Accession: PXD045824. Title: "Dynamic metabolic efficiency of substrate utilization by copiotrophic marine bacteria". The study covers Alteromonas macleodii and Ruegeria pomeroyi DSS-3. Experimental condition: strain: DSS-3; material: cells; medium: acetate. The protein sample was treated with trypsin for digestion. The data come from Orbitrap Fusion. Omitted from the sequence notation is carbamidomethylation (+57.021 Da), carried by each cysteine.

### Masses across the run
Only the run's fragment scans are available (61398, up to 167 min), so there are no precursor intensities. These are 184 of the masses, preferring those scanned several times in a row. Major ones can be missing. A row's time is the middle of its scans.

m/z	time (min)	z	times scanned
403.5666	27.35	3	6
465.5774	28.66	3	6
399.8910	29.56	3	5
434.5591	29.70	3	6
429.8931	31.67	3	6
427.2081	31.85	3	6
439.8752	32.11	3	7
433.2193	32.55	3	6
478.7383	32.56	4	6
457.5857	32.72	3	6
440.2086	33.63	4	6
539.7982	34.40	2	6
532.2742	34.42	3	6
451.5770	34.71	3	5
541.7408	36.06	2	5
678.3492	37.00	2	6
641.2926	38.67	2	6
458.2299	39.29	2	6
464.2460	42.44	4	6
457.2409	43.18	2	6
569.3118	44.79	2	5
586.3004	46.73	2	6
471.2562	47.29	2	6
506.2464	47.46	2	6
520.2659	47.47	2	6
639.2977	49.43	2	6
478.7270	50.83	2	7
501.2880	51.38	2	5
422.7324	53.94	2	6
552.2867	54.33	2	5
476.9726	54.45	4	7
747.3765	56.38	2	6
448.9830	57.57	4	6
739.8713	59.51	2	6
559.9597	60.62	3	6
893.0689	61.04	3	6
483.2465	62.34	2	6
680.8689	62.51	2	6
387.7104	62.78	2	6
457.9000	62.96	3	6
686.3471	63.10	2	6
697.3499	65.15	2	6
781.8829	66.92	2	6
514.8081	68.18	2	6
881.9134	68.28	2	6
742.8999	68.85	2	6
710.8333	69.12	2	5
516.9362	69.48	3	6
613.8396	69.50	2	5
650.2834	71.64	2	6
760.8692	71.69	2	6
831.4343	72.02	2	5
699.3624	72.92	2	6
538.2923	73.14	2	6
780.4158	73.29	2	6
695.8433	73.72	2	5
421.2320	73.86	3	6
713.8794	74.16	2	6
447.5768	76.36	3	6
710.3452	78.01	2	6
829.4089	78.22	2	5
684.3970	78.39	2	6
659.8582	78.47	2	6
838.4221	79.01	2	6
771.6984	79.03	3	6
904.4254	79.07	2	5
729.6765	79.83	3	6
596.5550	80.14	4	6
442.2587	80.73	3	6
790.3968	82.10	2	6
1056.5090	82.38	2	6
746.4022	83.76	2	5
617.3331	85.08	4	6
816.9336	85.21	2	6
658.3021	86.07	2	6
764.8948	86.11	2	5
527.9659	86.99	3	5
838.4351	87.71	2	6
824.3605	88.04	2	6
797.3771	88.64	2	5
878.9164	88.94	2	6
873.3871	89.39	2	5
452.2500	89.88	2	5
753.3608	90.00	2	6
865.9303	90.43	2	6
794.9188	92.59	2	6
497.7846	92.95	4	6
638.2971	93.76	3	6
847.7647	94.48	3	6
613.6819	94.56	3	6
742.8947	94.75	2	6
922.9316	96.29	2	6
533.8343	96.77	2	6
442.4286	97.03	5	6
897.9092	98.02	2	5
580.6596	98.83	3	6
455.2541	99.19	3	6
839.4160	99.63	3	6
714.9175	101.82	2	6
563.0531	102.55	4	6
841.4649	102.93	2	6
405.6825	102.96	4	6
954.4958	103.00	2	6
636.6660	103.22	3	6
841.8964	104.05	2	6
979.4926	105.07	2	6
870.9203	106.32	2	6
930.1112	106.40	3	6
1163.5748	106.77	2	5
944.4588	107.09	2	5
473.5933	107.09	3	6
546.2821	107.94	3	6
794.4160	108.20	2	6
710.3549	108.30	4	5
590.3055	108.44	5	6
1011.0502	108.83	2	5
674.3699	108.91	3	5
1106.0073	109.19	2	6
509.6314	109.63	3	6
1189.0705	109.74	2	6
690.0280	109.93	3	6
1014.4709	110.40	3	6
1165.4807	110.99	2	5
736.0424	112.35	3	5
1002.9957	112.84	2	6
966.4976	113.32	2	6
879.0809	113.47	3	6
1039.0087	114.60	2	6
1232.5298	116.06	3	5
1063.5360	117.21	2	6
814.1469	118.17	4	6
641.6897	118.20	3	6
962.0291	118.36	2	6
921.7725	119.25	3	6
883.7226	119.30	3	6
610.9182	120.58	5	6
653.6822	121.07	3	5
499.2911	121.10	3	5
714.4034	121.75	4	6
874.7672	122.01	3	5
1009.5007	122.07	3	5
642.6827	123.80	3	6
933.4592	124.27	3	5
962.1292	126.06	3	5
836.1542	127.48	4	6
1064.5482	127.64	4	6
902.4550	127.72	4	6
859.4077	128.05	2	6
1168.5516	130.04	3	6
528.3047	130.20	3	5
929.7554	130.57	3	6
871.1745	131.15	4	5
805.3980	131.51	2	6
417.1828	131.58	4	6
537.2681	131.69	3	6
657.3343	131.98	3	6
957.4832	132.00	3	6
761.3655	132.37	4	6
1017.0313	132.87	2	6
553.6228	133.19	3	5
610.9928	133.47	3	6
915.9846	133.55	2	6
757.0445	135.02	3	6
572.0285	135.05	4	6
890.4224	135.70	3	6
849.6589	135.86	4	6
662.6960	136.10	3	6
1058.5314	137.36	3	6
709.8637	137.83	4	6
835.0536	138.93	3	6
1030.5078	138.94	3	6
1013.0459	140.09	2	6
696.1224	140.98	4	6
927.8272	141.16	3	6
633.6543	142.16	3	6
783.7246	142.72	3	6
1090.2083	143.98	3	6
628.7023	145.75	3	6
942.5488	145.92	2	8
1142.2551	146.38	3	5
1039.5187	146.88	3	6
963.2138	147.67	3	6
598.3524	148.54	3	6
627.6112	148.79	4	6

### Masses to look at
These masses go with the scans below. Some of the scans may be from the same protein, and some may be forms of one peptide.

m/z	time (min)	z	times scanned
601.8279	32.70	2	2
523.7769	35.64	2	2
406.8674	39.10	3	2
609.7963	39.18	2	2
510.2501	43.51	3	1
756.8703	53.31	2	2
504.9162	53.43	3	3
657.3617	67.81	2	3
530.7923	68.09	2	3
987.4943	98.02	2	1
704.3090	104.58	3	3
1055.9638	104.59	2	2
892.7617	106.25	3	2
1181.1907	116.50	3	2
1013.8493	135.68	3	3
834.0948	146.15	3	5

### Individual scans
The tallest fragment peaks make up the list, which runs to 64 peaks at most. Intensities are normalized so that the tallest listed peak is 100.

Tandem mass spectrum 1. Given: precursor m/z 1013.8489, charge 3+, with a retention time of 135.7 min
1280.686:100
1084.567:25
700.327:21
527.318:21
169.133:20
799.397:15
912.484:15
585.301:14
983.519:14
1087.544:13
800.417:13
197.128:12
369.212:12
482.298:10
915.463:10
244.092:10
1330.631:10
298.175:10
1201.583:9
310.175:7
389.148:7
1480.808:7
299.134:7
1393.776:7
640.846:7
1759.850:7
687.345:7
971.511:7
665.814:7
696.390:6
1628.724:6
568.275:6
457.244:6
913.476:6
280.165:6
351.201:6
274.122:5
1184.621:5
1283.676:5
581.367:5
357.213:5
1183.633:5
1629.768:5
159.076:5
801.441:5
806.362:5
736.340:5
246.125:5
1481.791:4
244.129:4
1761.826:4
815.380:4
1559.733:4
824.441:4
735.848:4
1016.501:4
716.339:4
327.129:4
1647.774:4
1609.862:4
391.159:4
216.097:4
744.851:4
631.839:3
Rank 1: KDLGICLDTANETGASLPVTALVDQFYK, secure, 99%
Source protein: 6-phosphogluconate dehydrogenase domain protein (SPO0792, Q5LVB0)
Peaks accounted for: 159.076 = int. TG, 169.133 = int. PV-CO, 197.128 = int. PV, 216.097 = int. GAS, 244.092 = int. NE, 244.129 = b2+, 246.125 = int. IC-CO, 274.122 = int. IC, 280.165 = int. SLP-H2O, 298.175 = int. SLP, 310.175 = y2+, 357.213 = b3+, 369.212 = int. ASLP, 389.148 = int. CLD, 391.159 = int. DQF, 457.244 = y3+, 482.298 = int. PVTAL, 527.318 = b5+, 568.275 = y4-NH3+, 581.367 = int. PVTALV, 585.301 = y4+, 631.839 = y11-H2O++, 640.846 = y11++, 665.814 = b12++, 687.345 = b6+, 700.327 = y5+, 716.339 = b13++, 735.848 = b14-H2O++, 736.340 = b14-NH3++, 744.851 = b14++, 799.397 = y6+, 815.380 = b16-NH3++, 912.484 = y7+, 915.463 = b8+, 983.519 = y8+, 1016.501 = b9+, 1084.567 = y9+, 1087.544 = b10+, 1183.633 = y10+, 1201.583 = b11+, 1280.686 = y11+, 1330.631 = b12+, 1393.776 = y12+, 1480.808 = y13+, 1559.733 = b15+, 1759.850 = b17+

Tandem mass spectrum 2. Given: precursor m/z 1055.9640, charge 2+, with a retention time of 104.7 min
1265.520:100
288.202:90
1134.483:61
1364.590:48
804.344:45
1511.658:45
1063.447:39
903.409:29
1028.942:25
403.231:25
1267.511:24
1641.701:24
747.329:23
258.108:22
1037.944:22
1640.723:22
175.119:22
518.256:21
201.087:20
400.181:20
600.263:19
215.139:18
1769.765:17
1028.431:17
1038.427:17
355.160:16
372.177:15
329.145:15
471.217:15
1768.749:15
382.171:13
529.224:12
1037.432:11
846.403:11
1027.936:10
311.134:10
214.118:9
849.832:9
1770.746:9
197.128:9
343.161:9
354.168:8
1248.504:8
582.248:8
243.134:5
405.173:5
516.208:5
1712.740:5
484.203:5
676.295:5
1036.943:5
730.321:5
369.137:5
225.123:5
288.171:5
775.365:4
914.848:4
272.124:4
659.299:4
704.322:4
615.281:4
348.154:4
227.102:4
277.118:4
Rank 1: AAAEGAEFVMACVGNDDDLR, secure, 99%
Source protein: 6-phosphogluconate dehydrogenase domain protein (SPO0792, Q5LVB0)
Peaks accounted for: 175.119 = y1+, 201.087 = int. AE, 214.118 = b3+, 258.108 = int. AEG, 272.124 = int. AAE, 277.118 = int. EF, 288.202 = y2+, 329.145 = int. AAEG, 343.161 = b4+, 348.154 = int. AEF, 382.171 = b5-H2O+, 400.181 = b5+, 403.231 = y3+, 405.173 = int. GAEF, 471.217 = b6+, 518.256 = y4+, 582.248 = b7-H2O+, 600.263 = b7+, 747.329 = b8+, 804.344 = y7+, 846.403 = b9+, 903.409 = y8+, 1063.447 = y9+, 1134.483 = y10+, 1248.504 = y11-NH3+, 1265.520 = y11+, 1364.590 = b14+, 1511.658 = y13+, 1768.749 = y16+, 1769.765 = y16+ iso1

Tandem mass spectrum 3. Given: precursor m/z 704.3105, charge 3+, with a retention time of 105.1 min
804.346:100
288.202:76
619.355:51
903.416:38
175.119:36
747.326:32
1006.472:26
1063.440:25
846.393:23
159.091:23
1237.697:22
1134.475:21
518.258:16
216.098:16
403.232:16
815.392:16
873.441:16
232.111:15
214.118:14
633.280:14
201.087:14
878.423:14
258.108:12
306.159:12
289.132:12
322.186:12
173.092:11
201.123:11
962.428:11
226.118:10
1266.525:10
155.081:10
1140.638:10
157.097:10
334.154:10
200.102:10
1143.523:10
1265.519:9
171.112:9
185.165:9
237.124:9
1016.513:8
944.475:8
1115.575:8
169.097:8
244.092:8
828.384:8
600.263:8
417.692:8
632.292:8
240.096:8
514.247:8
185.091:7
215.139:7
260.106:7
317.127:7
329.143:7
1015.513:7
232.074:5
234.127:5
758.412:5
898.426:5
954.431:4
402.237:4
The same neutral mass as scan 2, at another charge and at about the same time. Shared peaks include that scan's y2+, y3+, y4+, y7+, y8+, y9+, y10+ and y11+.
Rank 1: AAAEGAEFVMACVGNDDDLR, secure, 99%
Source protein: 6-phosphogluconate dehydrogenase domain protein (SPO0792, Q5LVB0)
Peaks accounted for: 157.097 = int. VG, 173.092 = int. AE-CO, 175.119 = y1+, 201.087 = int. AE, 214.118 = b3+, 232.074 = int. AC, 232.111 = int. CV-CO, 240.096 = int. AEG-H2O, 258.108 = int. AEG, 260.106 = int. CV, 288.202 = y2+, 317.127 = int. CVG, 329.143 = int. AAEG, 403.232 = y3+, 518.258 = y4+, 600.263 = b7+, 633.280 = y5+, 747.326 = b8+, 804.346 = y7+, 828.384 = b9-H2O+, 846.393 = b9+, 903.416 = y8+, 1063.440 = y9+, 1134.475 = y10+, 1265.519 = y11+, 1266.525 = y11+ iso1
Probable second peptide in the scan: VSIREDDM(+15.99)VPSITDVHPSANWFER, 4+, precursor 704.84. Ions: 815.392 = b7+, 962.428 = b8+, 1006.472 = y8+, 1143.523 = y9+

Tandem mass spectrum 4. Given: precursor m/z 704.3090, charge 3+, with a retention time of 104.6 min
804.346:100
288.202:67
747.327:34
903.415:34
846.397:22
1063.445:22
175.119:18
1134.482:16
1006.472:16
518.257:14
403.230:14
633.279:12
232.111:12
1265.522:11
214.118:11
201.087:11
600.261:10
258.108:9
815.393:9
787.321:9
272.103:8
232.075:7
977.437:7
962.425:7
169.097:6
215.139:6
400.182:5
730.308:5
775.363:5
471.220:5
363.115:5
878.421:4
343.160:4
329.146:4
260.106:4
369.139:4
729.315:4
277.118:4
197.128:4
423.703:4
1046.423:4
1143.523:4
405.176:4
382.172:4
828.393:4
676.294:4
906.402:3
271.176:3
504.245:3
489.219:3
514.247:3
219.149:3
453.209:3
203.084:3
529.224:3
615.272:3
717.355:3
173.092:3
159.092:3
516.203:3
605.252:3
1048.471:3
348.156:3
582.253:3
The same precursor as scan 3. Shared peaks include that scan's y3+, y4+, y5+, y7+, y8+, y9+, y10+ and y11+.
Rank 1: AAAEGAEFVMACVGNDDDLR, secure, 99%
Source protein: 6-phosphogluconate dehydrogenase domain protein (SPO0792, Q5LVB0)
Peaks accounted for: 173.092 = int. AE-CO, 175.119 = y1+, 201.087 = int. AE, 203.084 = int. MA, 214.118 = b3+, 232.075 = int. AC, 232.111 = int. CV-CO, 258.108 = int. AEG, 260.106 = int. CV, 271.176 = y2-NH3+, 277.118 = int. EF, 288.202 = y2+, 329.146 = int. AAEG, 343.160 = b4+, 348.156 = int. AEF, 363.115 = int. MAC, 382.172 = b5-H2O+, 400.182 = b5+, 403.230 = y3+, 405.176 = int. GAEF, 453.209 = b6-H2O+, 471.220 = b6+, 518.257 = y4+, 582.253 = b7-H2O+, 600.261 = b7+, 615.272 = y5-H2O+, 633.279 = y5+, 729.315 = b8-H2O+, 747.327 = b8+, 787.321 = y7-NH3+, 804.346 = y7+, 828.393 = b9-H2O+, 846.397 = b9+, 903.415 = y8+, 977.437 = b10+, 1046.423 = y9-NH3+, 1048.471 = b11+, 1063.445 = y9+, 1134.482 = y10+, 1265.522 = y11+
Probable second peptide in the scan: VSIREDDM(+15.99)VPSITDVHPSANWFER, 4+, precursor 704.84. Ions: 815.393 = b7+, 962.425 = b8+, 1006.472 = y8+, 1143.523 = y9+

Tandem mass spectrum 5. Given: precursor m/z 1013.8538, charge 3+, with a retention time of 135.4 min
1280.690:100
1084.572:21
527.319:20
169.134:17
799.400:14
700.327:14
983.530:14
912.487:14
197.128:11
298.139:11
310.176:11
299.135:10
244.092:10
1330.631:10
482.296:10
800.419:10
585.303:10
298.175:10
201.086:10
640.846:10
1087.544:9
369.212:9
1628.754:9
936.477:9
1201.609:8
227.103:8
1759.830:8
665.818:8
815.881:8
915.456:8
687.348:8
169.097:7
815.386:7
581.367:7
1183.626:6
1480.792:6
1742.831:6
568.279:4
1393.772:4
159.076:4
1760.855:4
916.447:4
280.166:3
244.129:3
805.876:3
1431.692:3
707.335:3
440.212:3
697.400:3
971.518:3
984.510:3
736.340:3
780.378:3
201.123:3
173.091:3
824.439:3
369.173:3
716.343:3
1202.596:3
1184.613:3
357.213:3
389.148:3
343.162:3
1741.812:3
Same precursor as scan 1 and at about the same time. Shared peaks include scan 1's y7+, y8+, y9+, y10+, y11+, y11++, y12+ and y13+.
Rank 1: KDLGICLDTANETGASLPVTALVDQFYK, probable, 90%
Source protein: 6-phosphogluconate dehydrogenase domain protein (SPO0792, Q5LVB0)
Peaks accounted for: 159.076 = int. TG, 169.134 = int. PV-CO, 173.091 = int. TA, 197.128 = int. PV, 201.123 = int. SL, 227.103 = b2-NH3+, 244.092 = int. NE, 244.129 = b2+, 280.166 = int. SLP-H2O, 298.175 = int. SLP, 310.176 = y2+, 343.162 = int. VDQ, 357.213 = b3+, 369.212 = int. ASLP, 389.148 = int. CLD, 440.212 = y3-NH3+, 482.296 = int. PVTAL, 527.319 = b5+, 568.279 = y4-NH3+, 581.367 = int. PVTALV, 585.303 = y4+, 640.846 = y11++, 665.818 = b12++, 687.348 = b6+, 697.400 = y12++, 700.327 = y5+, 707.335 = b13-H2O++, 716.343 = b13++, 736.340 = b14-NH3++, 780.378 = b15++, 799.400 = y6+, 800.419 = b7+, 815.386 = b16-NH3++, 815.881 = b16-NH3++ iso1, 912.487 = y7+, 915.456 = b8+, 983.530 = y8+, 1084.572 = y9+, 1087.544 = b10+, 1183.626 = y10+, 1201.609 = b11+, 1280.690 = y11+, 1330.631 = b12+, 1393.772 = y12+, 1431.692 = b13+, 1480.792 = y13+, 1628.754 = b16-H2O+, 1741.812 = b17-H2O+, 1742.831 = b17-NH3+, 1759.830 = b17+

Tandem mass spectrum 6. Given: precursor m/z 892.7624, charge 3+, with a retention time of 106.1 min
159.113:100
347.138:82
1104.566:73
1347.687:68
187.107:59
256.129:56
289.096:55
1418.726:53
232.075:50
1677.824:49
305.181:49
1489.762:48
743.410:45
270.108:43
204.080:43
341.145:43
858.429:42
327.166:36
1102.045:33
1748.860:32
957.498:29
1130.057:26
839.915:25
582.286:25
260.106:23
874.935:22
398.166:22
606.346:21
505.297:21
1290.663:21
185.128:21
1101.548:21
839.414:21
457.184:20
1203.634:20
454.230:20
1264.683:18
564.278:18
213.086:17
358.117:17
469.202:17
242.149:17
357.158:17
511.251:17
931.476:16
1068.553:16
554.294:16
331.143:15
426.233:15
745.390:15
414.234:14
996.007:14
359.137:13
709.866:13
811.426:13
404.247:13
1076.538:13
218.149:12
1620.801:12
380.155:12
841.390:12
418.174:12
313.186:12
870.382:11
Rank 1: SVCAGPDGALAGMAAGSVFVDHTTVSAK, secure, 99%
Source protein: 6-phosphogluconate dehydrogenase domain protein (SPO0792, Q5LVB0)
Peaks accounted for: 159.113 = a2+, 185.128 = int. AL, 187.107 = b2+, 204.080 = int. CA-CO, 213.086 = int. PD, 218.149 = y2+, 232.075 = int. CA, 242.149 = int. GAL, 260.106 = int. VC, 270.108 = int. GPD, 289.096 = int. CAG, 305.181 = y3+, 313.186 = int. GALA, 331.143 = int. VCA, 341.145 = int. AGPD, 347.138 = b3+, 404.247 = y4+, 418.174 = b4+, 454.230 = int. PDGAL, 457.184 = b5-H2O+, 505.297 = y5+, 606.346 = y6+, 709.866 = y14++, 743.410 = y7+, 745.390 = y15++, 839.414 = y17++, 839.915 = y17++ iso1, 858.429 = y8+, 874.935 = y18++, 931.476 = y19++, 957.498 = y9+, 1101.548 = y23++, 1102.045 = y23++ iso1, 1104.566 = y10+, 1130.057 = y24++, 1203.634 = y11+, 1290.663 = y12+, 1347.687 = y13+, 1418.726 = y14+, 1489.762 = y15+, 1620.801 = y16+, 1677.824 = y17+, 1748.860 = y18+

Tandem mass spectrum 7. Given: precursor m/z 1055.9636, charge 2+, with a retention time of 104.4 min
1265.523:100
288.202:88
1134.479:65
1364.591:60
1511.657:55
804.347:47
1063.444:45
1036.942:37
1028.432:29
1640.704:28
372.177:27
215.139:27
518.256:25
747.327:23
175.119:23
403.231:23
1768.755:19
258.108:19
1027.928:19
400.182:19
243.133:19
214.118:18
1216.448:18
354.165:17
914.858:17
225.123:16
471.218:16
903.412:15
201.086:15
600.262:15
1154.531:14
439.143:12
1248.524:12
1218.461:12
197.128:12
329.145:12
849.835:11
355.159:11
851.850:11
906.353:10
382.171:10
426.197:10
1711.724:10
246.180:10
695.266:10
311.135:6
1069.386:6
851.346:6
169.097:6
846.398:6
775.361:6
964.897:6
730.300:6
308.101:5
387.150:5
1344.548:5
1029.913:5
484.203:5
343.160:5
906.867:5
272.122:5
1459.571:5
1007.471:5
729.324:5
Same precursor as scan 2 and at about the same time. The peaks in common include that scan's y4+, y7+, y8+, y9+, y10+, y11+, y13+ and y16+.
Rank 1: AAAEGAEFVMACVGNDDDLR, secure, 99%
Source protein: 6-phosphogluconate dehydrogenase domain protein (SPO0792, Q5LVB0)
Peaks accounted for: 175.119 = y1+, 201.086 = int. AE, 214.118 = b3+, 258.108 = int. AEG, 272.122 = int. AAE, 288.202 = y2+, 329.145 = int. AAEG, 343.160 = b4+, 382.171 = b5-H2O+, 387.150 = int. EGAE, 400.182 = b5+, 403.231 = y3+, 471.218 = b6+, 518.256 = y4+, 600.262 = b7+, 729.324 = b8-H2O+, 730.300 = y6-NH3+, 747.327 = b8+, 804.347 = y7+, 846.398 = b9+, 903.412 = y8+, 1063.444 = y9+, 1134.479 = y10+, 1265.523 = y11+, 1364.591 = b14+, 1511.657 = y13+, 1640.704 = y14+, 1711.724 = y15+, 1768.755 = y16+

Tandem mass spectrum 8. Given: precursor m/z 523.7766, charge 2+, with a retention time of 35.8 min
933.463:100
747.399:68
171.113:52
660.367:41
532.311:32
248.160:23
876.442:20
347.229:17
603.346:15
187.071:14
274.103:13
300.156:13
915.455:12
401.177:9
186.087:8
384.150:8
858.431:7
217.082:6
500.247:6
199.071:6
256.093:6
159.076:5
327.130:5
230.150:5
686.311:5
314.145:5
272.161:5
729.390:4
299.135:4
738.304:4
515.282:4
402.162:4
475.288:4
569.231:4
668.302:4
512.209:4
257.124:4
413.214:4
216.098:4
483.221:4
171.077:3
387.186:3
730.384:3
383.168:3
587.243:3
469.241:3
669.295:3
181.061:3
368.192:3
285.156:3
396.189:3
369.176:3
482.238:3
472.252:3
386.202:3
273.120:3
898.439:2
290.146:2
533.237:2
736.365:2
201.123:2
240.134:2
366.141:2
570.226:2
Rank 1: IGESGAGQVTK, secure, 99%
Source protein: 6-phosphogluconate dehydrogenase domain protein (SPO0792, Q5LVB0)
Peaks accounted for: 159.076 = int. GE-CO, 171.113 = b2+, 186.087 = int. GQ, 187.071 = int. GE, 199.071 = int. ES-H2O, 201.123 = int. VT, 216.098 = int. SGA, 217.082 = int. ES, 230.150 = y2-H2O+, 248.160 = y2+, 256.093 = int. GES-H2O, 257.124 = int. AGQ, 272.161 = a3+, 273.120 = int. SGAG, 274.103 = int. GES, 285.156 = int. GQV, 300.156 = b3+, 314.145 = int. GAGQ, 347.229 = y3+, 369.176 = b4-H2O+, 386.202 = int. GQVT, 387.186 = b4+, 475.288 = y4+, 515.282 = y5-NH3+, 532.311 = y5+, 603.346 = y6+, 660.367 = y7+, 729.390 = y8-H2O+, 747.399 = y8+, 858.431 = y9-H2O+, 876.442 = y9+, 915.455 = y10-H2O+, 933.463 = y10+

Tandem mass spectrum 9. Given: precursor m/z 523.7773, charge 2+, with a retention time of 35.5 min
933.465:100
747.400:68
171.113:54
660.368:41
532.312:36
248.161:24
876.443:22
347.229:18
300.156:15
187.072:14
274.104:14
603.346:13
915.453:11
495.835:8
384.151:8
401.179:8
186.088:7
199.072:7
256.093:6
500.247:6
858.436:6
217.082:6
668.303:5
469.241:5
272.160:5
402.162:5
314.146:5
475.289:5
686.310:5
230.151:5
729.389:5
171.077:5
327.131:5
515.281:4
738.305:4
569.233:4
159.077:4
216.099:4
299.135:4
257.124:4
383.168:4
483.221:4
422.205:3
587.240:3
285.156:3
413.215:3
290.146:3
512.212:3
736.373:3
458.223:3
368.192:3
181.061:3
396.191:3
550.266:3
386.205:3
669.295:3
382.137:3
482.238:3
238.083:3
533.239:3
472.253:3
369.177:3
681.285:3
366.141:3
Same precursor as scan 8 and at about the same time. Shared peaks include that scan's y3+, y4+, y5+, y6+, y7+, y8+, y9+ and y10+.
Rank 1: IGESGAGQVTK, secure, 99%
Source protein: 6-phosphogluconate dehydrogenase domain protein (SPO0792, Q5LVB0)
Peaks accounted for: 159.077 = int. GE-CO, 171.113 = b2+, 186.088 = int. GQ, 187.072 = int. GE, 199.072 = int. ES-H2O, 216.099 = int. SGA, 217.082 = int. ES, 230.151 = y2-H2O+, 248.161 = y2+, 256.093 = int. GES-H2O, 257.124 = int. AGQ, 272.160 = a3+, 274.104 = int. GES, 285.156 = int. GQV, 300.156 = b3+, 314.146 = int. GAGQ, 347.229 = y3+, 369.177 = b4-H2O+, 386.205 = int. GQVT, 475.289 = y4+, 515.281 = y5-NH3+, 532.312 = y5+, 603.346 = y6+, 660.368 = y7+, 729.389 = y8-H2O+, 747.400 = y8+, 858.436 = y9-H2O+, 876.443 = y9+, 915.453 = y10-H2O+, 933.465 = y10+
Probable second peptide in the scan: VDEHAEGPSVQM(+15.99)QK, 3+, precursor 524.24. Ions: 422.205 = y3+, 550.266 = y4+, 681.285 = b6+, 738.305 = b7+

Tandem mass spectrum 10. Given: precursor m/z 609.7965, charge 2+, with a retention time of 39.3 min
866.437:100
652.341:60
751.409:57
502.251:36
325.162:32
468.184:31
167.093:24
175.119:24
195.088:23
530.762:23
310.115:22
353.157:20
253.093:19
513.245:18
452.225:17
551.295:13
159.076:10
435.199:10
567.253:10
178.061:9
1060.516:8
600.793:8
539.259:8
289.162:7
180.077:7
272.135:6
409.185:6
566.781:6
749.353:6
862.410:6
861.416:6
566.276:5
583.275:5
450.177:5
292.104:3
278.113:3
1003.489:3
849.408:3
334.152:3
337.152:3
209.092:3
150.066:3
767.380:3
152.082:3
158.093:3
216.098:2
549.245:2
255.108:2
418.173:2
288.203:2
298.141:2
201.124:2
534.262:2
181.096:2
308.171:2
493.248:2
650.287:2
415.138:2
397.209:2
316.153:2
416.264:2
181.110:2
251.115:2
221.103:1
Rank 1: SAGHDVTVYNR, secure, 99%
Source protein: 6-phosphogluconate dehydrogenase domain protein (SPO0792, Q5LVB0)
Peaks accounted for: 158.093 = y1-NH3+, 159.076 = b2+, 167.093 = int. GH-CO, 175.119 = y1+, 195.088 = int. GH, 201.124 = int. VT, 216.098 = b3+, 253.093 = int. HD, 272.135 = y2-NH3+, 278.113 = int. YN, 289.162 = y2+, 298.141 = int. DVT-H2O, 310.115 = int. GHD, 316.153 = int. DVT, 325.162 = a4+, 353.157 = b4+, 409.185 = int. GHDV, 435.199 = y3-NH3+, 450.177 = b5-H2O+, 452.225 = y3+, 468.184 = b5+, 493.248 = y8-H2O++, 502.251 = y8++, 530.762 = y9++, 534.262 = y4-NH3+, 539.259 = a6+, 549.245 = b6-H2O+, 551.295 = y4+, 566.276 = y10++, 566.781 = y10++ iso1, 567.253 = b6+, 600.793 = parent-H2O++, 650.287 = b7-H2O+, 652.341 = y5+, 749.353 = b8-H2O+, 751.409 = y6+, 849.408 = y7-NH3+, 866.437 = y7+, 1003.489 = y8+, 1060.516 = y9+

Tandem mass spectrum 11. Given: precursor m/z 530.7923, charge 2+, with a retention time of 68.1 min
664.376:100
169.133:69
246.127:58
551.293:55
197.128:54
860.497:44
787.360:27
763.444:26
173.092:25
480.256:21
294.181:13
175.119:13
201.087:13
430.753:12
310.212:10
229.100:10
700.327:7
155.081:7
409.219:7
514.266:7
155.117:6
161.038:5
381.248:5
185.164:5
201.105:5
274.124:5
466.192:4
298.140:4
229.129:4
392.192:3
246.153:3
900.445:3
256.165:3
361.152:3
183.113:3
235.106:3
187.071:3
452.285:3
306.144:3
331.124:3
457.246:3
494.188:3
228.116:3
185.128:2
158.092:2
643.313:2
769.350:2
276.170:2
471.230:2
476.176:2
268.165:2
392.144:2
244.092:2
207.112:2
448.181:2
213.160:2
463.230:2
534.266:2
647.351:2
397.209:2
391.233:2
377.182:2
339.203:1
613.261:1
Rank 1: AEPVIAAYAR, secure, 99%
Source protein: 6-phosphogluconate dehydrogenase domain protein (SPO0792, Q5LVB0)
Peaks accounted for: 158.092 = y1-NH3+, 169.133 = int. PV-CO, 173.092 = a2+, 175.119 = y1+, 185.128 = int. IA, 185.164 = int. VI-CO, 197.128 = int. PV, 201.087 = b2+, 207.112 = int. AY-CO, 213.160 = int. VI, 229.129 = y2-NH3+, 235.106 = int. AY, 246.153 = y2+, 256.165 = int. IAA, 298.140 = b3+, 306.144 = int. AAY, 310.212 = int. PVI, 377.182 = int. AAYA, 381.248 = int. PVIA, 392.192 = y3-NH3+, 397.209 = b4+, 409.219 = y3+, 430.753 = y8++, 452.285 = int. PVIAA, 463.230 = y4-NH3+, 480.256 = y4+, 534.266 = y5-NH3+, 551.293 = y5+, 647.351 = y6-NH3+, 664.376 = y6+, 763.444 = y7+, 860.497 = y8+

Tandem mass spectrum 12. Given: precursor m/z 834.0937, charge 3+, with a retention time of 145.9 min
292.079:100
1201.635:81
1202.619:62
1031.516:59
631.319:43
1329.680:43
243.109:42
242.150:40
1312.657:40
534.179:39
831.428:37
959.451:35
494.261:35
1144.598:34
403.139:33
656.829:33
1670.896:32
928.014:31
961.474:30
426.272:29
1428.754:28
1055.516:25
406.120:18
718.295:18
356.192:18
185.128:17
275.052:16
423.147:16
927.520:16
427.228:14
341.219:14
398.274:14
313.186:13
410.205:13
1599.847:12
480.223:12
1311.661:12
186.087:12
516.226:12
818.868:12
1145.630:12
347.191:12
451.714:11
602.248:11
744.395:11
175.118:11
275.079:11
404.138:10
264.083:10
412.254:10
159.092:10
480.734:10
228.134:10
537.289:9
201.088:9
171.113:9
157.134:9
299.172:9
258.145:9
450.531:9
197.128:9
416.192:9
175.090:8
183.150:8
Rank 1: MCNQIAIAGLVQGLAESLHFAEK, secure, 99%
Source protein: 6-phosphogluconate dehydrogenase domain protein (SPO0792, Q5LVB0)
Peaks accounted for: 157.134 = int. IA-CO, 171.113 = int. GL, 185.128 = int. IA, 186.087 = int. QG, 201.088 = int. AE, 228.134 = int. VQ, 242.150 = int. QI, 243.109 = int. NQ, 258.145 = y2-H2O+, 264.083 = a2+, 275.079 = int. CN, 292.079 = b2+, 299.172 = int. QGL, 313.186 = int. QIA, 341.219 = int. LVQ, 347.191 = y3+, 356.192 = int. NQI, 403.139 = int. CNQ, 406.120 = b3+, 426.272 = int. QIAI, 427.228 = int. NQIA, 480.734 = y8++, 494.261 = y4+, 516.226 = int. CNQI, 534.179 = b4+, 631.319 = y5+, 656.829 = y12-NH3++, 718.295 = b6+, 744.395 = y6+, 831.428 = y7+, 927.520 = y18++, 959.451 = b9+, 1031.516 = y9+, 1055.516 = b10-NH3+, 1144.598 = y10+, 1201.635 = y11+, 1311.661 = y12-H2O+, 1312.657 = y12-NH3+, 1329.680 = y12+, 1428.754 = y13+

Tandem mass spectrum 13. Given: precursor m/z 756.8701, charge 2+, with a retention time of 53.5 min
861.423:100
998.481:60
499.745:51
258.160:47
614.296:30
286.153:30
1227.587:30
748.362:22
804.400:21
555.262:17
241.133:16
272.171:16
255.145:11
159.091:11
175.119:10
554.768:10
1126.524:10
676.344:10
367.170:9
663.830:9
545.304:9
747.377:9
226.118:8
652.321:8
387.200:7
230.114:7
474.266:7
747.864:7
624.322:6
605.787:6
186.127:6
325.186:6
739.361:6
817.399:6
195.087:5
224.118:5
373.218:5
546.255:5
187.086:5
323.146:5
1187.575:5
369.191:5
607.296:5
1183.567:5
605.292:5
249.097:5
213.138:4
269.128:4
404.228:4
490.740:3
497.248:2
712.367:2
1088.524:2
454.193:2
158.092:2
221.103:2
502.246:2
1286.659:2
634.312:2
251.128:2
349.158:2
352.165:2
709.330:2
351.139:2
Rank 1: WVTQHGGAMATTPR, secure, 99%
Source protein: 6-phosphogluconate dehydrogenase domain protein (SPO0792, Q5LVB0)
Peaks accounted for: 158.092 = y1-NH3+, 159.091 = imm W, 175.119 = y1+, 195.087 = int. HG, 230.114 = int. TQ, 255.145 = y2-NH3+, 258.160 = a2+, 272.171 = y2+, 286.153 = b2+, 323.146 = int. QHG, 349.158 = int. TQH-H2O, 367.170 = int. TQH, 369.191 = b3-H2O+, 373.218 = y3+, 387.200 = b3+, 474.266 = y4+, 490.740 = y10-H2O++, 497.248 = b4-H2O+, 499.745 = y10++, 545.304 = y5+, 554.768 = y11-H2O++, 555.262 = y11-NH3++, 605.292 = y12-H2O++, 605.787 = y12-NH3++, 614.296 = y12++, 624.322 = a5+, 634.312 = b5-H2O+, 652.321 = b5+, 663.830 = y13++, 676.344 = y6+, 747.377 = y7+, 747.864 = parent-H2O++, 748.362 = parent-NH3++, 804.400 = y8+, 861.423 = y9+, 998.481 = y10+, 1227.587 = y12+

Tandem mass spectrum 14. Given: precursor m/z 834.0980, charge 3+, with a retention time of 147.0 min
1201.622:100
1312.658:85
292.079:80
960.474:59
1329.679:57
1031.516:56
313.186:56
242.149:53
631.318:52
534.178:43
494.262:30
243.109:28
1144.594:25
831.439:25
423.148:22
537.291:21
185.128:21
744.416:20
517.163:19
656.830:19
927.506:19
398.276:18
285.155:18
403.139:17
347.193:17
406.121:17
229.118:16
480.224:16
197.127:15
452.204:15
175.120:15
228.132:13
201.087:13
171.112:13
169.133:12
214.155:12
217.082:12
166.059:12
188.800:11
The same precursor as scan 12. Recurring here: scan 12's y4+, y5+, y7+, y9+, y10+, y11+, y12+ and y18++.
Rank 1: MCNQIAIAGLVQGLAESLHFAEK, probable, 90%
Source protein: 6-phosphogluconate dehydrogenase domain protein (SPO0792, Q5LVB0)
Peaks accounted for: 171.112 = int. GL, 185.128 = int. IA, 201.087 = int. AE, 214.155 = int. QI-CO, 217.082 = int. ES, 228.132 = int. VQ, 242.149 = int. QI, 243.109 = int. NQ, 285.155 = int. VQG, 292.079 = b2+, 313.186 = int. QIA, 347.193 = y3+, 403.139 = int. CNQ, 406.121 = b3+, 494.262 = y4+, 534.178 = b4+, 631.318 = y5+, 656.830 = y12-NH3++, 831.439 = y7+, 927.506 = y18++, 960.474 = y8+, 1031.516 = y9+, 1144.594 = y10+, 1201.622 = y11+, 1312.658 = y12-NH3+, 1329.679 = y12+

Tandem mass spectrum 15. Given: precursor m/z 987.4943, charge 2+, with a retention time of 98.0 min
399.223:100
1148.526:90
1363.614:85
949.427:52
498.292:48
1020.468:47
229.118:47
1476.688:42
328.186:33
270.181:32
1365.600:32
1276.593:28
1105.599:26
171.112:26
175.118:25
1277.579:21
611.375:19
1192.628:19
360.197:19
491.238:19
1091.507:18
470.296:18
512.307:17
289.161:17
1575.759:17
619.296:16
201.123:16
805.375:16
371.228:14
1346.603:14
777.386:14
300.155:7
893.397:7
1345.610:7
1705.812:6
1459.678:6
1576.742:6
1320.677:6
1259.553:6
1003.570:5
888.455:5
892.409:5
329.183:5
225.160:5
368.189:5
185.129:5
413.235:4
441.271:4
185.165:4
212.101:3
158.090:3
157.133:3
Rank 1: AVVEVISQGAAGSWQMANR, secure, 99%
Source protein: 6-phosphogluconate dehydrogenase domain protein (SPO0792, Q5LVB0)
Peaks accounted for: 158.090 = y1-NH3+, 171.112 = b2+, 175.118 = y1+, 201.123 = int. IS, 229.118 = int. VE, 270.181 = b3+, 289.161 = y2+, 328.186 = int. VVE, 329.183 = int. ISQ, 360.197 = y3+, 371.228 = a4+, 399.223 = b4+, 441.271 = int. VEVI, 470.296 = a5+, 491.238 = y4+, 498.292 = b5+, 611.375 = b6+, 619.296 = y5+, 805.375 = y6+, 892.409 = y7+, 949.427 = y8+, 1020.468 = y9+, 1091.507 = y10+, 1148.526 = y11+, 1259.553 = y12-NH3+, 1276.593 = y12+, 1345.610 = y13-H2O+, 1363.614 = y13+, 1459.678 = y14-NH3+, 1476.688 = y14+, 1575.759 = y15+

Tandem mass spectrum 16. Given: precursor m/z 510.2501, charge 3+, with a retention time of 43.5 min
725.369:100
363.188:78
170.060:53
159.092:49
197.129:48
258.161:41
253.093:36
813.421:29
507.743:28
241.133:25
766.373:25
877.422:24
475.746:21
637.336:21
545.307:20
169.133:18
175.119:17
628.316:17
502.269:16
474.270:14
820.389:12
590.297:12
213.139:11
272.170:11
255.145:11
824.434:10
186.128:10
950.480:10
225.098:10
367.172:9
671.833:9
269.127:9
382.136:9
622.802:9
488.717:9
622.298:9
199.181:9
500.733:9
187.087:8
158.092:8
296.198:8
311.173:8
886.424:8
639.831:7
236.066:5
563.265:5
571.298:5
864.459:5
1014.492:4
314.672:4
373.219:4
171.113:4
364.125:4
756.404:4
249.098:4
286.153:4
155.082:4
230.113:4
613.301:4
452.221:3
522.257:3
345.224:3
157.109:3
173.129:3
Compared with scan 13, this peptide measures about 16.00 Da heavier. The peaks in common include that scan's b2+, y1+, y2+, y3+, y4+ and y5+. Shifted by that mass, divided by the ion's charge: scan 13's y8+ to 820.389, y9+ to 877.422, y10+ to 1014.492, y10++ to 507.743, y12++ to 622.298.
Rank 1: WVTQHGGAM(+15.99)ATTPR, secure, 99%
Source protein: 6-phosphogluconate dehydrogenase domain protein (SPO0792, Q5LVB0)
Peaks accounted for: 157.109 = y1-H2O+, 158.092 = y1-NH3+, 159.092 = imm W, 175.119 = y1+, 255.145 = y2-NH3+, 258.161 = a2+, 272.170 = y2+, 286.153 = b2+, 367.172 = int. TQH, 373.219 = y3+, 474.270 = y4+, 475.746 = y10-CH4SO++, 507.743 = y10++, 545.307 = y5+, 563.265 = y11-NH3++, 590.297 = y12-CH4SO++, 613.301 = y12-H2O++, 622.298 = y12++, 622.802 = y12++ iso1, 639.831 = y13-CH4SO++, 671.833 = y13++, 756.404 = y8-CH4SO+, 766.373 = b7+, 813.421 = y9-CH4SO+, 820.389 = y8+, 877.422 = y9+, 950.480 = y10-CH4SO+, 1014.492 = y10+
Probable second peptide in the scan: VPVPGPQNGR, 2+, precursor 510.78. Ions: 197.129 = b2+, 296.198 = b3+, 571.298 = y5+, 628.316 = y6+, 725.369 = y7+, 824.434 = y8+

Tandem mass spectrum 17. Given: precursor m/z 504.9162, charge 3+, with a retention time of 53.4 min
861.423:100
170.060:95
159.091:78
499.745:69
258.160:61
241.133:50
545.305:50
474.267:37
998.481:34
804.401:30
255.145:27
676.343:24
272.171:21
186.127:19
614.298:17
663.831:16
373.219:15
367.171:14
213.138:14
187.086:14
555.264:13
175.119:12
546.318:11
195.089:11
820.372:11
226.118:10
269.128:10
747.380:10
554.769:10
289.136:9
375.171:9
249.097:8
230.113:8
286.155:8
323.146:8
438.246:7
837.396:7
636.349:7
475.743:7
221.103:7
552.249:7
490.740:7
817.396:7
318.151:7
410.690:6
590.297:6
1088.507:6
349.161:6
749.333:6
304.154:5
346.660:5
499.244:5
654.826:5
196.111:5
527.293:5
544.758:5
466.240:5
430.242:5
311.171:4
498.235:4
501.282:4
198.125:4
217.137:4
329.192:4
Same neutral mass as scan 13, at another charge and at about the same time. Recurring here: that scan's y6+, y7+, y8+, y9+, y10+, y10++, y12++ and y13++.
Rank 1: WVTQHGGAMATTPR, secure, 99%
Source protein: 6-phosphogluconate dehydrogenase domain protein (SPO0792, Q5LVB0)
Peaks accounted for: 159.091 = imm W, 175.119 = y1+, 195.089 = int. HG, 230.113 = int. TQ, 255.145 = y2-NH3+, 258.160 = a2+, 272.171 = y2+, 286.155 = b2+, 318.151 = b5-NH3++, 323.146 = int. QHG, 346.660 = b6-NH3++, 349.161 = int. TQH-H2O, 367.171 = int. TQH, 373.219 = y3+, 375.171 = b7-NH3++, 410.690 = b8-NH3++, 466.240 = int. VTQH, 474.267 = y4+, 490.740 = y10-H2O++, 498.235 = b4-NH3+, 499.244 = parent-NH3+++, 499.745 = y10++, 527.293 = y5-H2O+, 545.305 = y5+, 554.769 = y11-H2O++, 555.264 = y11-NH3++, 614.298 = y12++, 654.826 = y13-H2O++, 663.831 = y13++, 676.343 = y6+, 747.380 = y7+, 749.333 = b7-NH3+, 804.401 = y8+, 820.372 = b8-NH3+, 837.396 = b8+, 861.423 = y9+, 998.481 = y10+

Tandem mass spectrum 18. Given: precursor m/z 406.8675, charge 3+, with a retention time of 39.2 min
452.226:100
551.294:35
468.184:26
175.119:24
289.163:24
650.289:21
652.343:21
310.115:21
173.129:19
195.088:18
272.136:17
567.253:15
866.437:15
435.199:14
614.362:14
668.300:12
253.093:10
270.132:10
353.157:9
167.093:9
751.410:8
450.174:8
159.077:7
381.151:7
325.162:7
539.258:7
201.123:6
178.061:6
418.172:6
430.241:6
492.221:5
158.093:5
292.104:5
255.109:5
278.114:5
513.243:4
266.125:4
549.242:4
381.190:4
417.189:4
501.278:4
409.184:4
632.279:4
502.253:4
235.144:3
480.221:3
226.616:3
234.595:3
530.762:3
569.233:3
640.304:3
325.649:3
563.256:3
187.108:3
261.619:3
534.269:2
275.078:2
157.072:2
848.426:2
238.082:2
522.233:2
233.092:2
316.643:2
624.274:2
The same neutral mass as scan 10, in a different charge state and at about the same time. Shared peaks include scan 10's y2+, y3+, y4+, y5+, y6+, y7+, y8++ and y9++.
Rank 1: SAGHDVTVYNR, secure, 99%
Source protein: 6-phosphogluconate dehydrogenase domain protein (SPO0792, Q5LVB0)
Peaks accounted for: 158.093 = y1-NH3+, 159.077 = b2+, 167.093 = int. GH-CO, 173.129 = int. VT-CO, 175.119 = y1+, 195.088 = int. GH, 201.123 = int. VT, 226.616 = y3++, 234.595 = b5++, 253.093 = int. HD, 266.125 = int. AGH, 272.136 = y2-NH3+, 278.114 = int. YN, 289.163 = y2+, 310.115 = int. GHD, 325.162 = a4+, 325.649 = b7-H2O++, 353.157 = b4+, 381.151 = int. AGHD, 409.184 = int. GHDV, 435.199 = y3-NH3+, 450.174 = b5-H2O+, 452.226 = y3+, 468.184 = b5+, 502.253 = y8++, 530.762 = y9++, 534.269 = y4-NH3+, 539.258 = a6+, 549.242 = b6-H2O+, 551.294 = y4+, 567.253 = b6+, 640.304 = a7+, 650.289 = b7-H2O+, 652.343 = y5+, 668.300 = b7+, 751.410 = y6+, 848.426 = y7-H2O+, 866.437 = y7+

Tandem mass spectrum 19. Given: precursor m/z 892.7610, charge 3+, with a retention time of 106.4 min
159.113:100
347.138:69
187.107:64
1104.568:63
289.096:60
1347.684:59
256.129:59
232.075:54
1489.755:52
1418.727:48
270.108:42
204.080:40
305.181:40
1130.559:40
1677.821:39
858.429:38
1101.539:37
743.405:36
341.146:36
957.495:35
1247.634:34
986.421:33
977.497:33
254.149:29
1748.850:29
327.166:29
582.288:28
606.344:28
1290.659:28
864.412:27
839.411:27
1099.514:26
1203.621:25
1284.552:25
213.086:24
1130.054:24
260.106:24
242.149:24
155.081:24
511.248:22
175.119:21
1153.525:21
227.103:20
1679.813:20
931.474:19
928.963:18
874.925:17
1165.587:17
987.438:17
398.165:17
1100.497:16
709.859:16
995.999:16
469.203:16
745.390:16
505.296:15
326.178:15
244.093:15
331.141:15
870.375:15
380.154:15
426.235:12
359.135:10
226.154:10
The same precursor as scan 6 and at about the same time. Recurring here: that scan's y15++, y17+, y17++, y18+, y18++, y19++, y23++ and y24++.
Rank 1: SVCAGPDGALAGMAAGSVFVDHTTVSAK, secure, 99%
Source protein: 6-phosphogluconate dehydrogenase domain protein (SPO0792, Q5LVB0)
Peaks accounted for: 155.081 = int. GP, 159.113 = a2+, 187.107 = b2+, 204.080 = int. CA-CO, 213.086 = int. PD, 232.075 = int. CA, 242.149 = int. GAL, 244.093 = int. DGA, 260.106 = int. VC, 270.108 = int. GPD, 289.096 = int. CAG, 305.181 = y3+, 331.141 = int. VCA, 341.146 = int. AGPD, 347.138 = b3+, 505.296 = y5+, 606.344 = y6+, 709.859 = y14++, 743.405 = y7+, 745.390 = y15++, 839.411 = y17++, 858.429 = y8+, 874.925 = y18++, 931.474 = y19++, 957.495 = y9+, 1101.539 = y23++, 1104.568 = y10+, 1130.054 = y24++, 1130.559 = y24++ iso1, 1165.587 = y25++, 1203.621 = y11+, 1290.659 = y12+, 1347.684 = y13+, 1418.727 = y14+, 1489.755 = y15+, 1677.821 = y17+, 1748.850 = y18+

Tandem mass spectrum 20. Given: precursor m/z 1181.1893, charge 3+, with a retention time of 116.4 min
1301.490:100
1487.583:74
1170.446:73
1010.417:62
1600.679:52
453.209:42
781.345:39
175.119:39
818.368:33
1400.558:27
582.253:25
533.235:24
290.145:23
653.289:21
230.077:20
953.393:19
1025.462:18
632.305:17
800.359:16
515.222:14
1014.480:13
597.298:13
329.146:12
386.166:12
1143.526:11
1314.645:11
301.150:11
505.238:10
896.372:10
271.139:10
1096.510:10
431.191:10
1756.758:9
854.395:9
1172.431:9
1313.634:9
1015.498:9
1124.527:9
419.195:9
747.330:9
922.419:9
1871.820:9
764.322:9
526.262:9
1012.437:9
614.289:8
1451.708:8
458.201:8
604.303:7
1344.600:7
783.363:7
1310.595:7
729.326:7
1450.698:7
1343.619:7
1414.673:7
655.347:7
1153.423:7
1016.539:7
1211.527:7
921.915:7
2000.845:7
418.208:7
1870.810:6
Rank 1: DGGVGFVDAPVSGGQAGAENGVLSVMCGGDQAEYDR, secure, 99%
Source protein: 6-phosphogluconate dehydrogenase domain protein (SPO0792, Q5LVB0)
Peaks accounted for: 175.119 = y1+, 230.077 = b3+, 271.139 = int. NGV, 290.145 = y2+, 301.150 = a4+, 329.146 = b4+, 386.166 = b5+, 419.195 = int. GFVD, 453.209 = y3+, 505.238 = a6+, 515.222 = b6-H2O+, 526.262 = int. PVSGGQ, 533.235 = b6+, 582.253 = y4+, 614.289 = b7-H2O+, 632.305 = b7+, 653.289 = y5+, 729.326 = b8-H2O+, 747.330 = b8+, 764.322 = y6-NH3+, 781.345 = y6+, 800.359 = b9-H2O+, 818.368 = b9+, 896.372 = y7+, 953.393 = y8+, 1010.417 = y9+, 1014.480 = b11+, 1153.423 = y10-NH3+, 1170.446 = y10+, 1301.490 = y11+, 1343.619 = b15+, 1400.558 = y12+, 1414.673 = b16+, 1487.583 = y13+, 1600.679 = y14+, 1756.758 = y16+, 1870.810 = y17+, 1871.820 = y17+ iso1

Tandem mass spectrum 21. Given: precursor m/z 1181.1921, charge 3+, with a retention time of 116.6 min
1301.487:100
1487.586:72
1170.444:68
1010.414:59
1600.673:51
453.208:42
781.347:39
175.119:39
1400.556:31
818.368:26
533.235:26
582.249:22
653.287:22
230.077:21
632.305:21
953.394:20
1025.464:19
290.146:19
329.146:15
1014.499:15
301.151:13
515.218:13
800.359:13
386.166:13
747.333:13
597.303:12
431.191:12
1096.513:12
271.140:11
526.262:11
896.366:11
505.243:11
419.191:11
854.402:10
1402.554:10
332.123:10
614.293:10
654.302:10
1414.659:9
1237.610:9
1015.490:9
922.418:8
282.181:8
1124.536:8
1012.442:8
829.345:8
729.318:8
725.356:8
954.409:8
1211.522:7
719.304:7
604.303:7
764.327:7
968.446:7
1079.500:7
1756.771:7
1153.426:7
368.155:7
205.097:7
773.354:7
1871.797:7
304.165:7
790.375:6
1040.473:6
The same precursor as scan 20 and at about the same time. Shared peaks include scan 20's y8+, y9+, y10+, y11+, y12+, y13+, y14+ and y16+.
Rank 1: DGGVGFVDAPVSGGQAGAENGVLSVMCGGDQAEYDR, secure, 99%
Source protein: 6-phosphogluconate dehydrogenase domain protein (SPO0792, Q5LVB0)
Peaks accounted for: 175.119 = y1+, 205.097 = int. GF, 230.077 = b3+, 271.140 = int. NGV, 290.146 = y2+, 301.151 = a4+, 304.165 = int. VGF, 329.146 = b4+, 368.155 = b5-H2O+, 386.166 = b5+, 419.191 = int. GFVD, 453.208 = y3+, 505.243 = a6+, 526.262 = int. PVSGGQ, 533.235 = b6+, 582.249 = y4+, 614.293 = b7-H2O+, 632.305 = b7+, 653.287 = y5+, 729.318 = b8-H2O+, 747.333 = b8+, 764.327 = y6-NH3+, 781.347 = y6+, 790.375 = a9+, 800.359 = b9-H2O+, 818.368 = b9+, 896.366 = y7+, 953.394 = y8+, 1010.414 = y9+, 1153.426 = y10-NH3+, 1170.444 = y10+, 1301.487 = y11+, 1400.556 = y12+, 1414.659 = b16+, 1487.586 = y13+, 1600.673 = y14+, 1756.771 = y16+

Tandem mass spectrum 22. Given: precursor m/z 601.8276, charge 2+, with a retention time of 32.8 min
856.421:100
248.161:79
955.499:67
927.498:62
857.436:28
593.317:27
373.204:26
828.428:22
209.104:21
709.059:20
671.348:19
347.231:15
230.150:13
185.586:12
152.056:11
Rank 1: RIGESGAGQVTK, probable, 90%
Source protein: 6-phosphogluconate dehydrogenase domain protein (SPO0792, Q5LVB0)
Peaks accounted for: 230.150 = y2-H2O+, 248.161 = y2+, 347.231 = y3+, 593.317 = parent-NH3++, 671.348 = b7+, 927.498 = a10+, 955.499 = b10+

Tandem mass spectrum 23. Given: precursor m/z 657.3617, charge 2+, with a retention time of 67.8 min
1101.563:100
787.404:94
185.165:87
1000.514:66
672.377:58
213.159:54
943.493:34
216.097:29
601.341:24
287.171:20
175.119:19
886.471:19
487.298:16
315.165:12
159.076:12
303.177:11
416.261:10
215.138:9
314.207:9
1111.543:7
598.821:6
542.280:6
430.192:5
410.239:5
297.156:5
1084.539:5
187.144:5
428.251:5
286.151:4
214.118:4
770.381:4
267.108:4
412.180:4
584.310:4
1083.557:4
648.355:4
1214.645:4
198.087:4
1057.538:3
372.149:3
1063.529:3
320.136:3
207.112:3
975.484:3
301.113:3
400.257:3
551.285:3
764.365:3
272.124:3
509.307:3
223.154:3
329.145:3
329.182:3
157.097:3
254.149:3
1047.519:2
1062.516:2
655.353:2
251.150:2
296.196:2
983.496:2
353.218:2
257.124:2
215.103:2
Rank 1: VLTGGVDANALQR, probable, 90%
Source protein: Transcription termination factor Rho (rho, Q5LLM8)
Peaks accounted for: 157.097 = int. GV, 159.076 = int. TG, 175.119 = y1+, 185.165 = a2+, 187.144 = int. LT-CO, 198.087 = int. TGG-H2O, 213.159 = b2+, 214.118 = int. GGV, 215.103 = int. VD, 215.138 = int. LT, 216.097 = int. TGG, 257.124 = int. ANA, 272.124 = int. GVD, 286.151 = y2-NH3+, 296.196 = b3-H2O+, 301.113 = int. DAN, 303.177 = y2+, 314.207 = b3+, 315.165 = int. TGGV, 329.145 = int. GGVD, 329.182 = int. LTGG, 353.218 = b4-H2O+, 372.149 = int. DANA, 400.257 = a5+, 410.239 = b5-H2O+, 416.261 = y3+, 428.251 = b5+, 487.298 = y4+, 509.307 = b6-H2O+, 542.280 = y11-H2O++, 551.285 = y11++, 584.310 = y5-NH3+, 598.821 = y12-H2O++, 601.341 = y5+, 648.355 = parent-H2O++, 655.353 = y6-NH3+, 672.377 = y6+, 770.381 = y7-NH3+, 787.404 = y7+, 886.471 = y8+, 943.493 = y9+, 983.496 = y10-NH3+, 1000.514 = y10+, 1083.557 = y11-H2O+, 1084.539 = y11-NH3+, 1101.563 = y11+, 1214.645 = y12+

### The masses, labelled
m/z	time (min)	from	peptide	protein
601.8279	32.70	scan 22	RIGESGAGQVTK	6-phosphogluconate dehydrogenase domain protein (Q5LVB0)
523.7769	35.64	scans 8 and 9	IGESGAGQVTK	6-phosphogluconate dehydrogenase domain protein (Q5LVB0)
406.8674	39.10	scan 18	SAGHDVTVYNR	6-phosphogluconate dehydrogenase domain protein (Q5LVB0)
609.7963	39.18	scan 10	SAGHDVTVYNR	6-phosphogluconate dehydrogenase domain protein (Q5LVB0)
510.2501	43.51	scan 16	WVTQHGGAM(+15.99)ATTPR	6-phosphogluconate dehydrogenase domain protein (Q5LVB0)
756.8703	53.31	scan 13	WVTQHGGAMATTPR	6-phosphogluconate dehydrogenase domain protein (Q5LVB0)
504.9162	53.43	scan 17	WVTQHGGAMATTPR	6-phosphogluconate dehydrogenase domain protein (Q5LVB0)
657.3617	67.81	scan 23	VLTGGVDANALQR	rho
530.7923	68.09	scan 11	AEPVIAAYAR	6-phosphogluconate dehydrogenase domain protein (Q5LVB0)
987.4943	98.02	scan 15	AVVEVISQGAAGSWQMANR	6-phosphogluconate dehydrogenase domain protein (Q5LVB0)
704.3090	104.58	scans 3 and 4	AAAEGAEFVMACVGNDDDLR	6-phosphogluconate dehydrogenase domain protein (Q5LVB0)
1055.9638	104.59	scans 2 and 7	AAAEGAEFVMACVGNDDDLR	6-phosphogluconate dehydrogenase domain protein (Q5LVB0)
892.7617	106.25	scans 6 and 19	SVCAGPDGALAGMAAGSVFVDHTTVSAK	6-phosphogluconate dehydrogenase domain protein (Q5LVB0)
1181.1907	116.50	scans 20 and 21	DGGVGFVDAPVSGGQAGAENGVLSVMCGGDQAEYDR	6-phosphogluconate dehydrogenase domain protein (Q5LVB0)
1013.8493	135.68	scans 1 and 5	KDLGICLDTANETGASLPVTALVDQFYK	6-phosphogluconate dehydrogenase domain protein (Q5LVB0)
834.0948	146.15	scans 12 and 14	MCNQIAIAGLVQGLAESLHFAEK	6-phosphogluconate dehydrogenase domain protein (Q5LVB0)

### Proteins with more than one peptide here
- Scans 1, 2, 3, 4, 5, 6, 7, 8, 9, 10, 11, 12, 13, 14, 15, 16, 17, 18, 19, 20, 21 and 22: 11 peptides of 6-phosphogluconate dehydrogenase domain protein (SPO0792, Q5LVB0). These scans cover residues 22-32, 40-101, 112-157, 161-195, 202-220 and 240-267 of its 290 residues.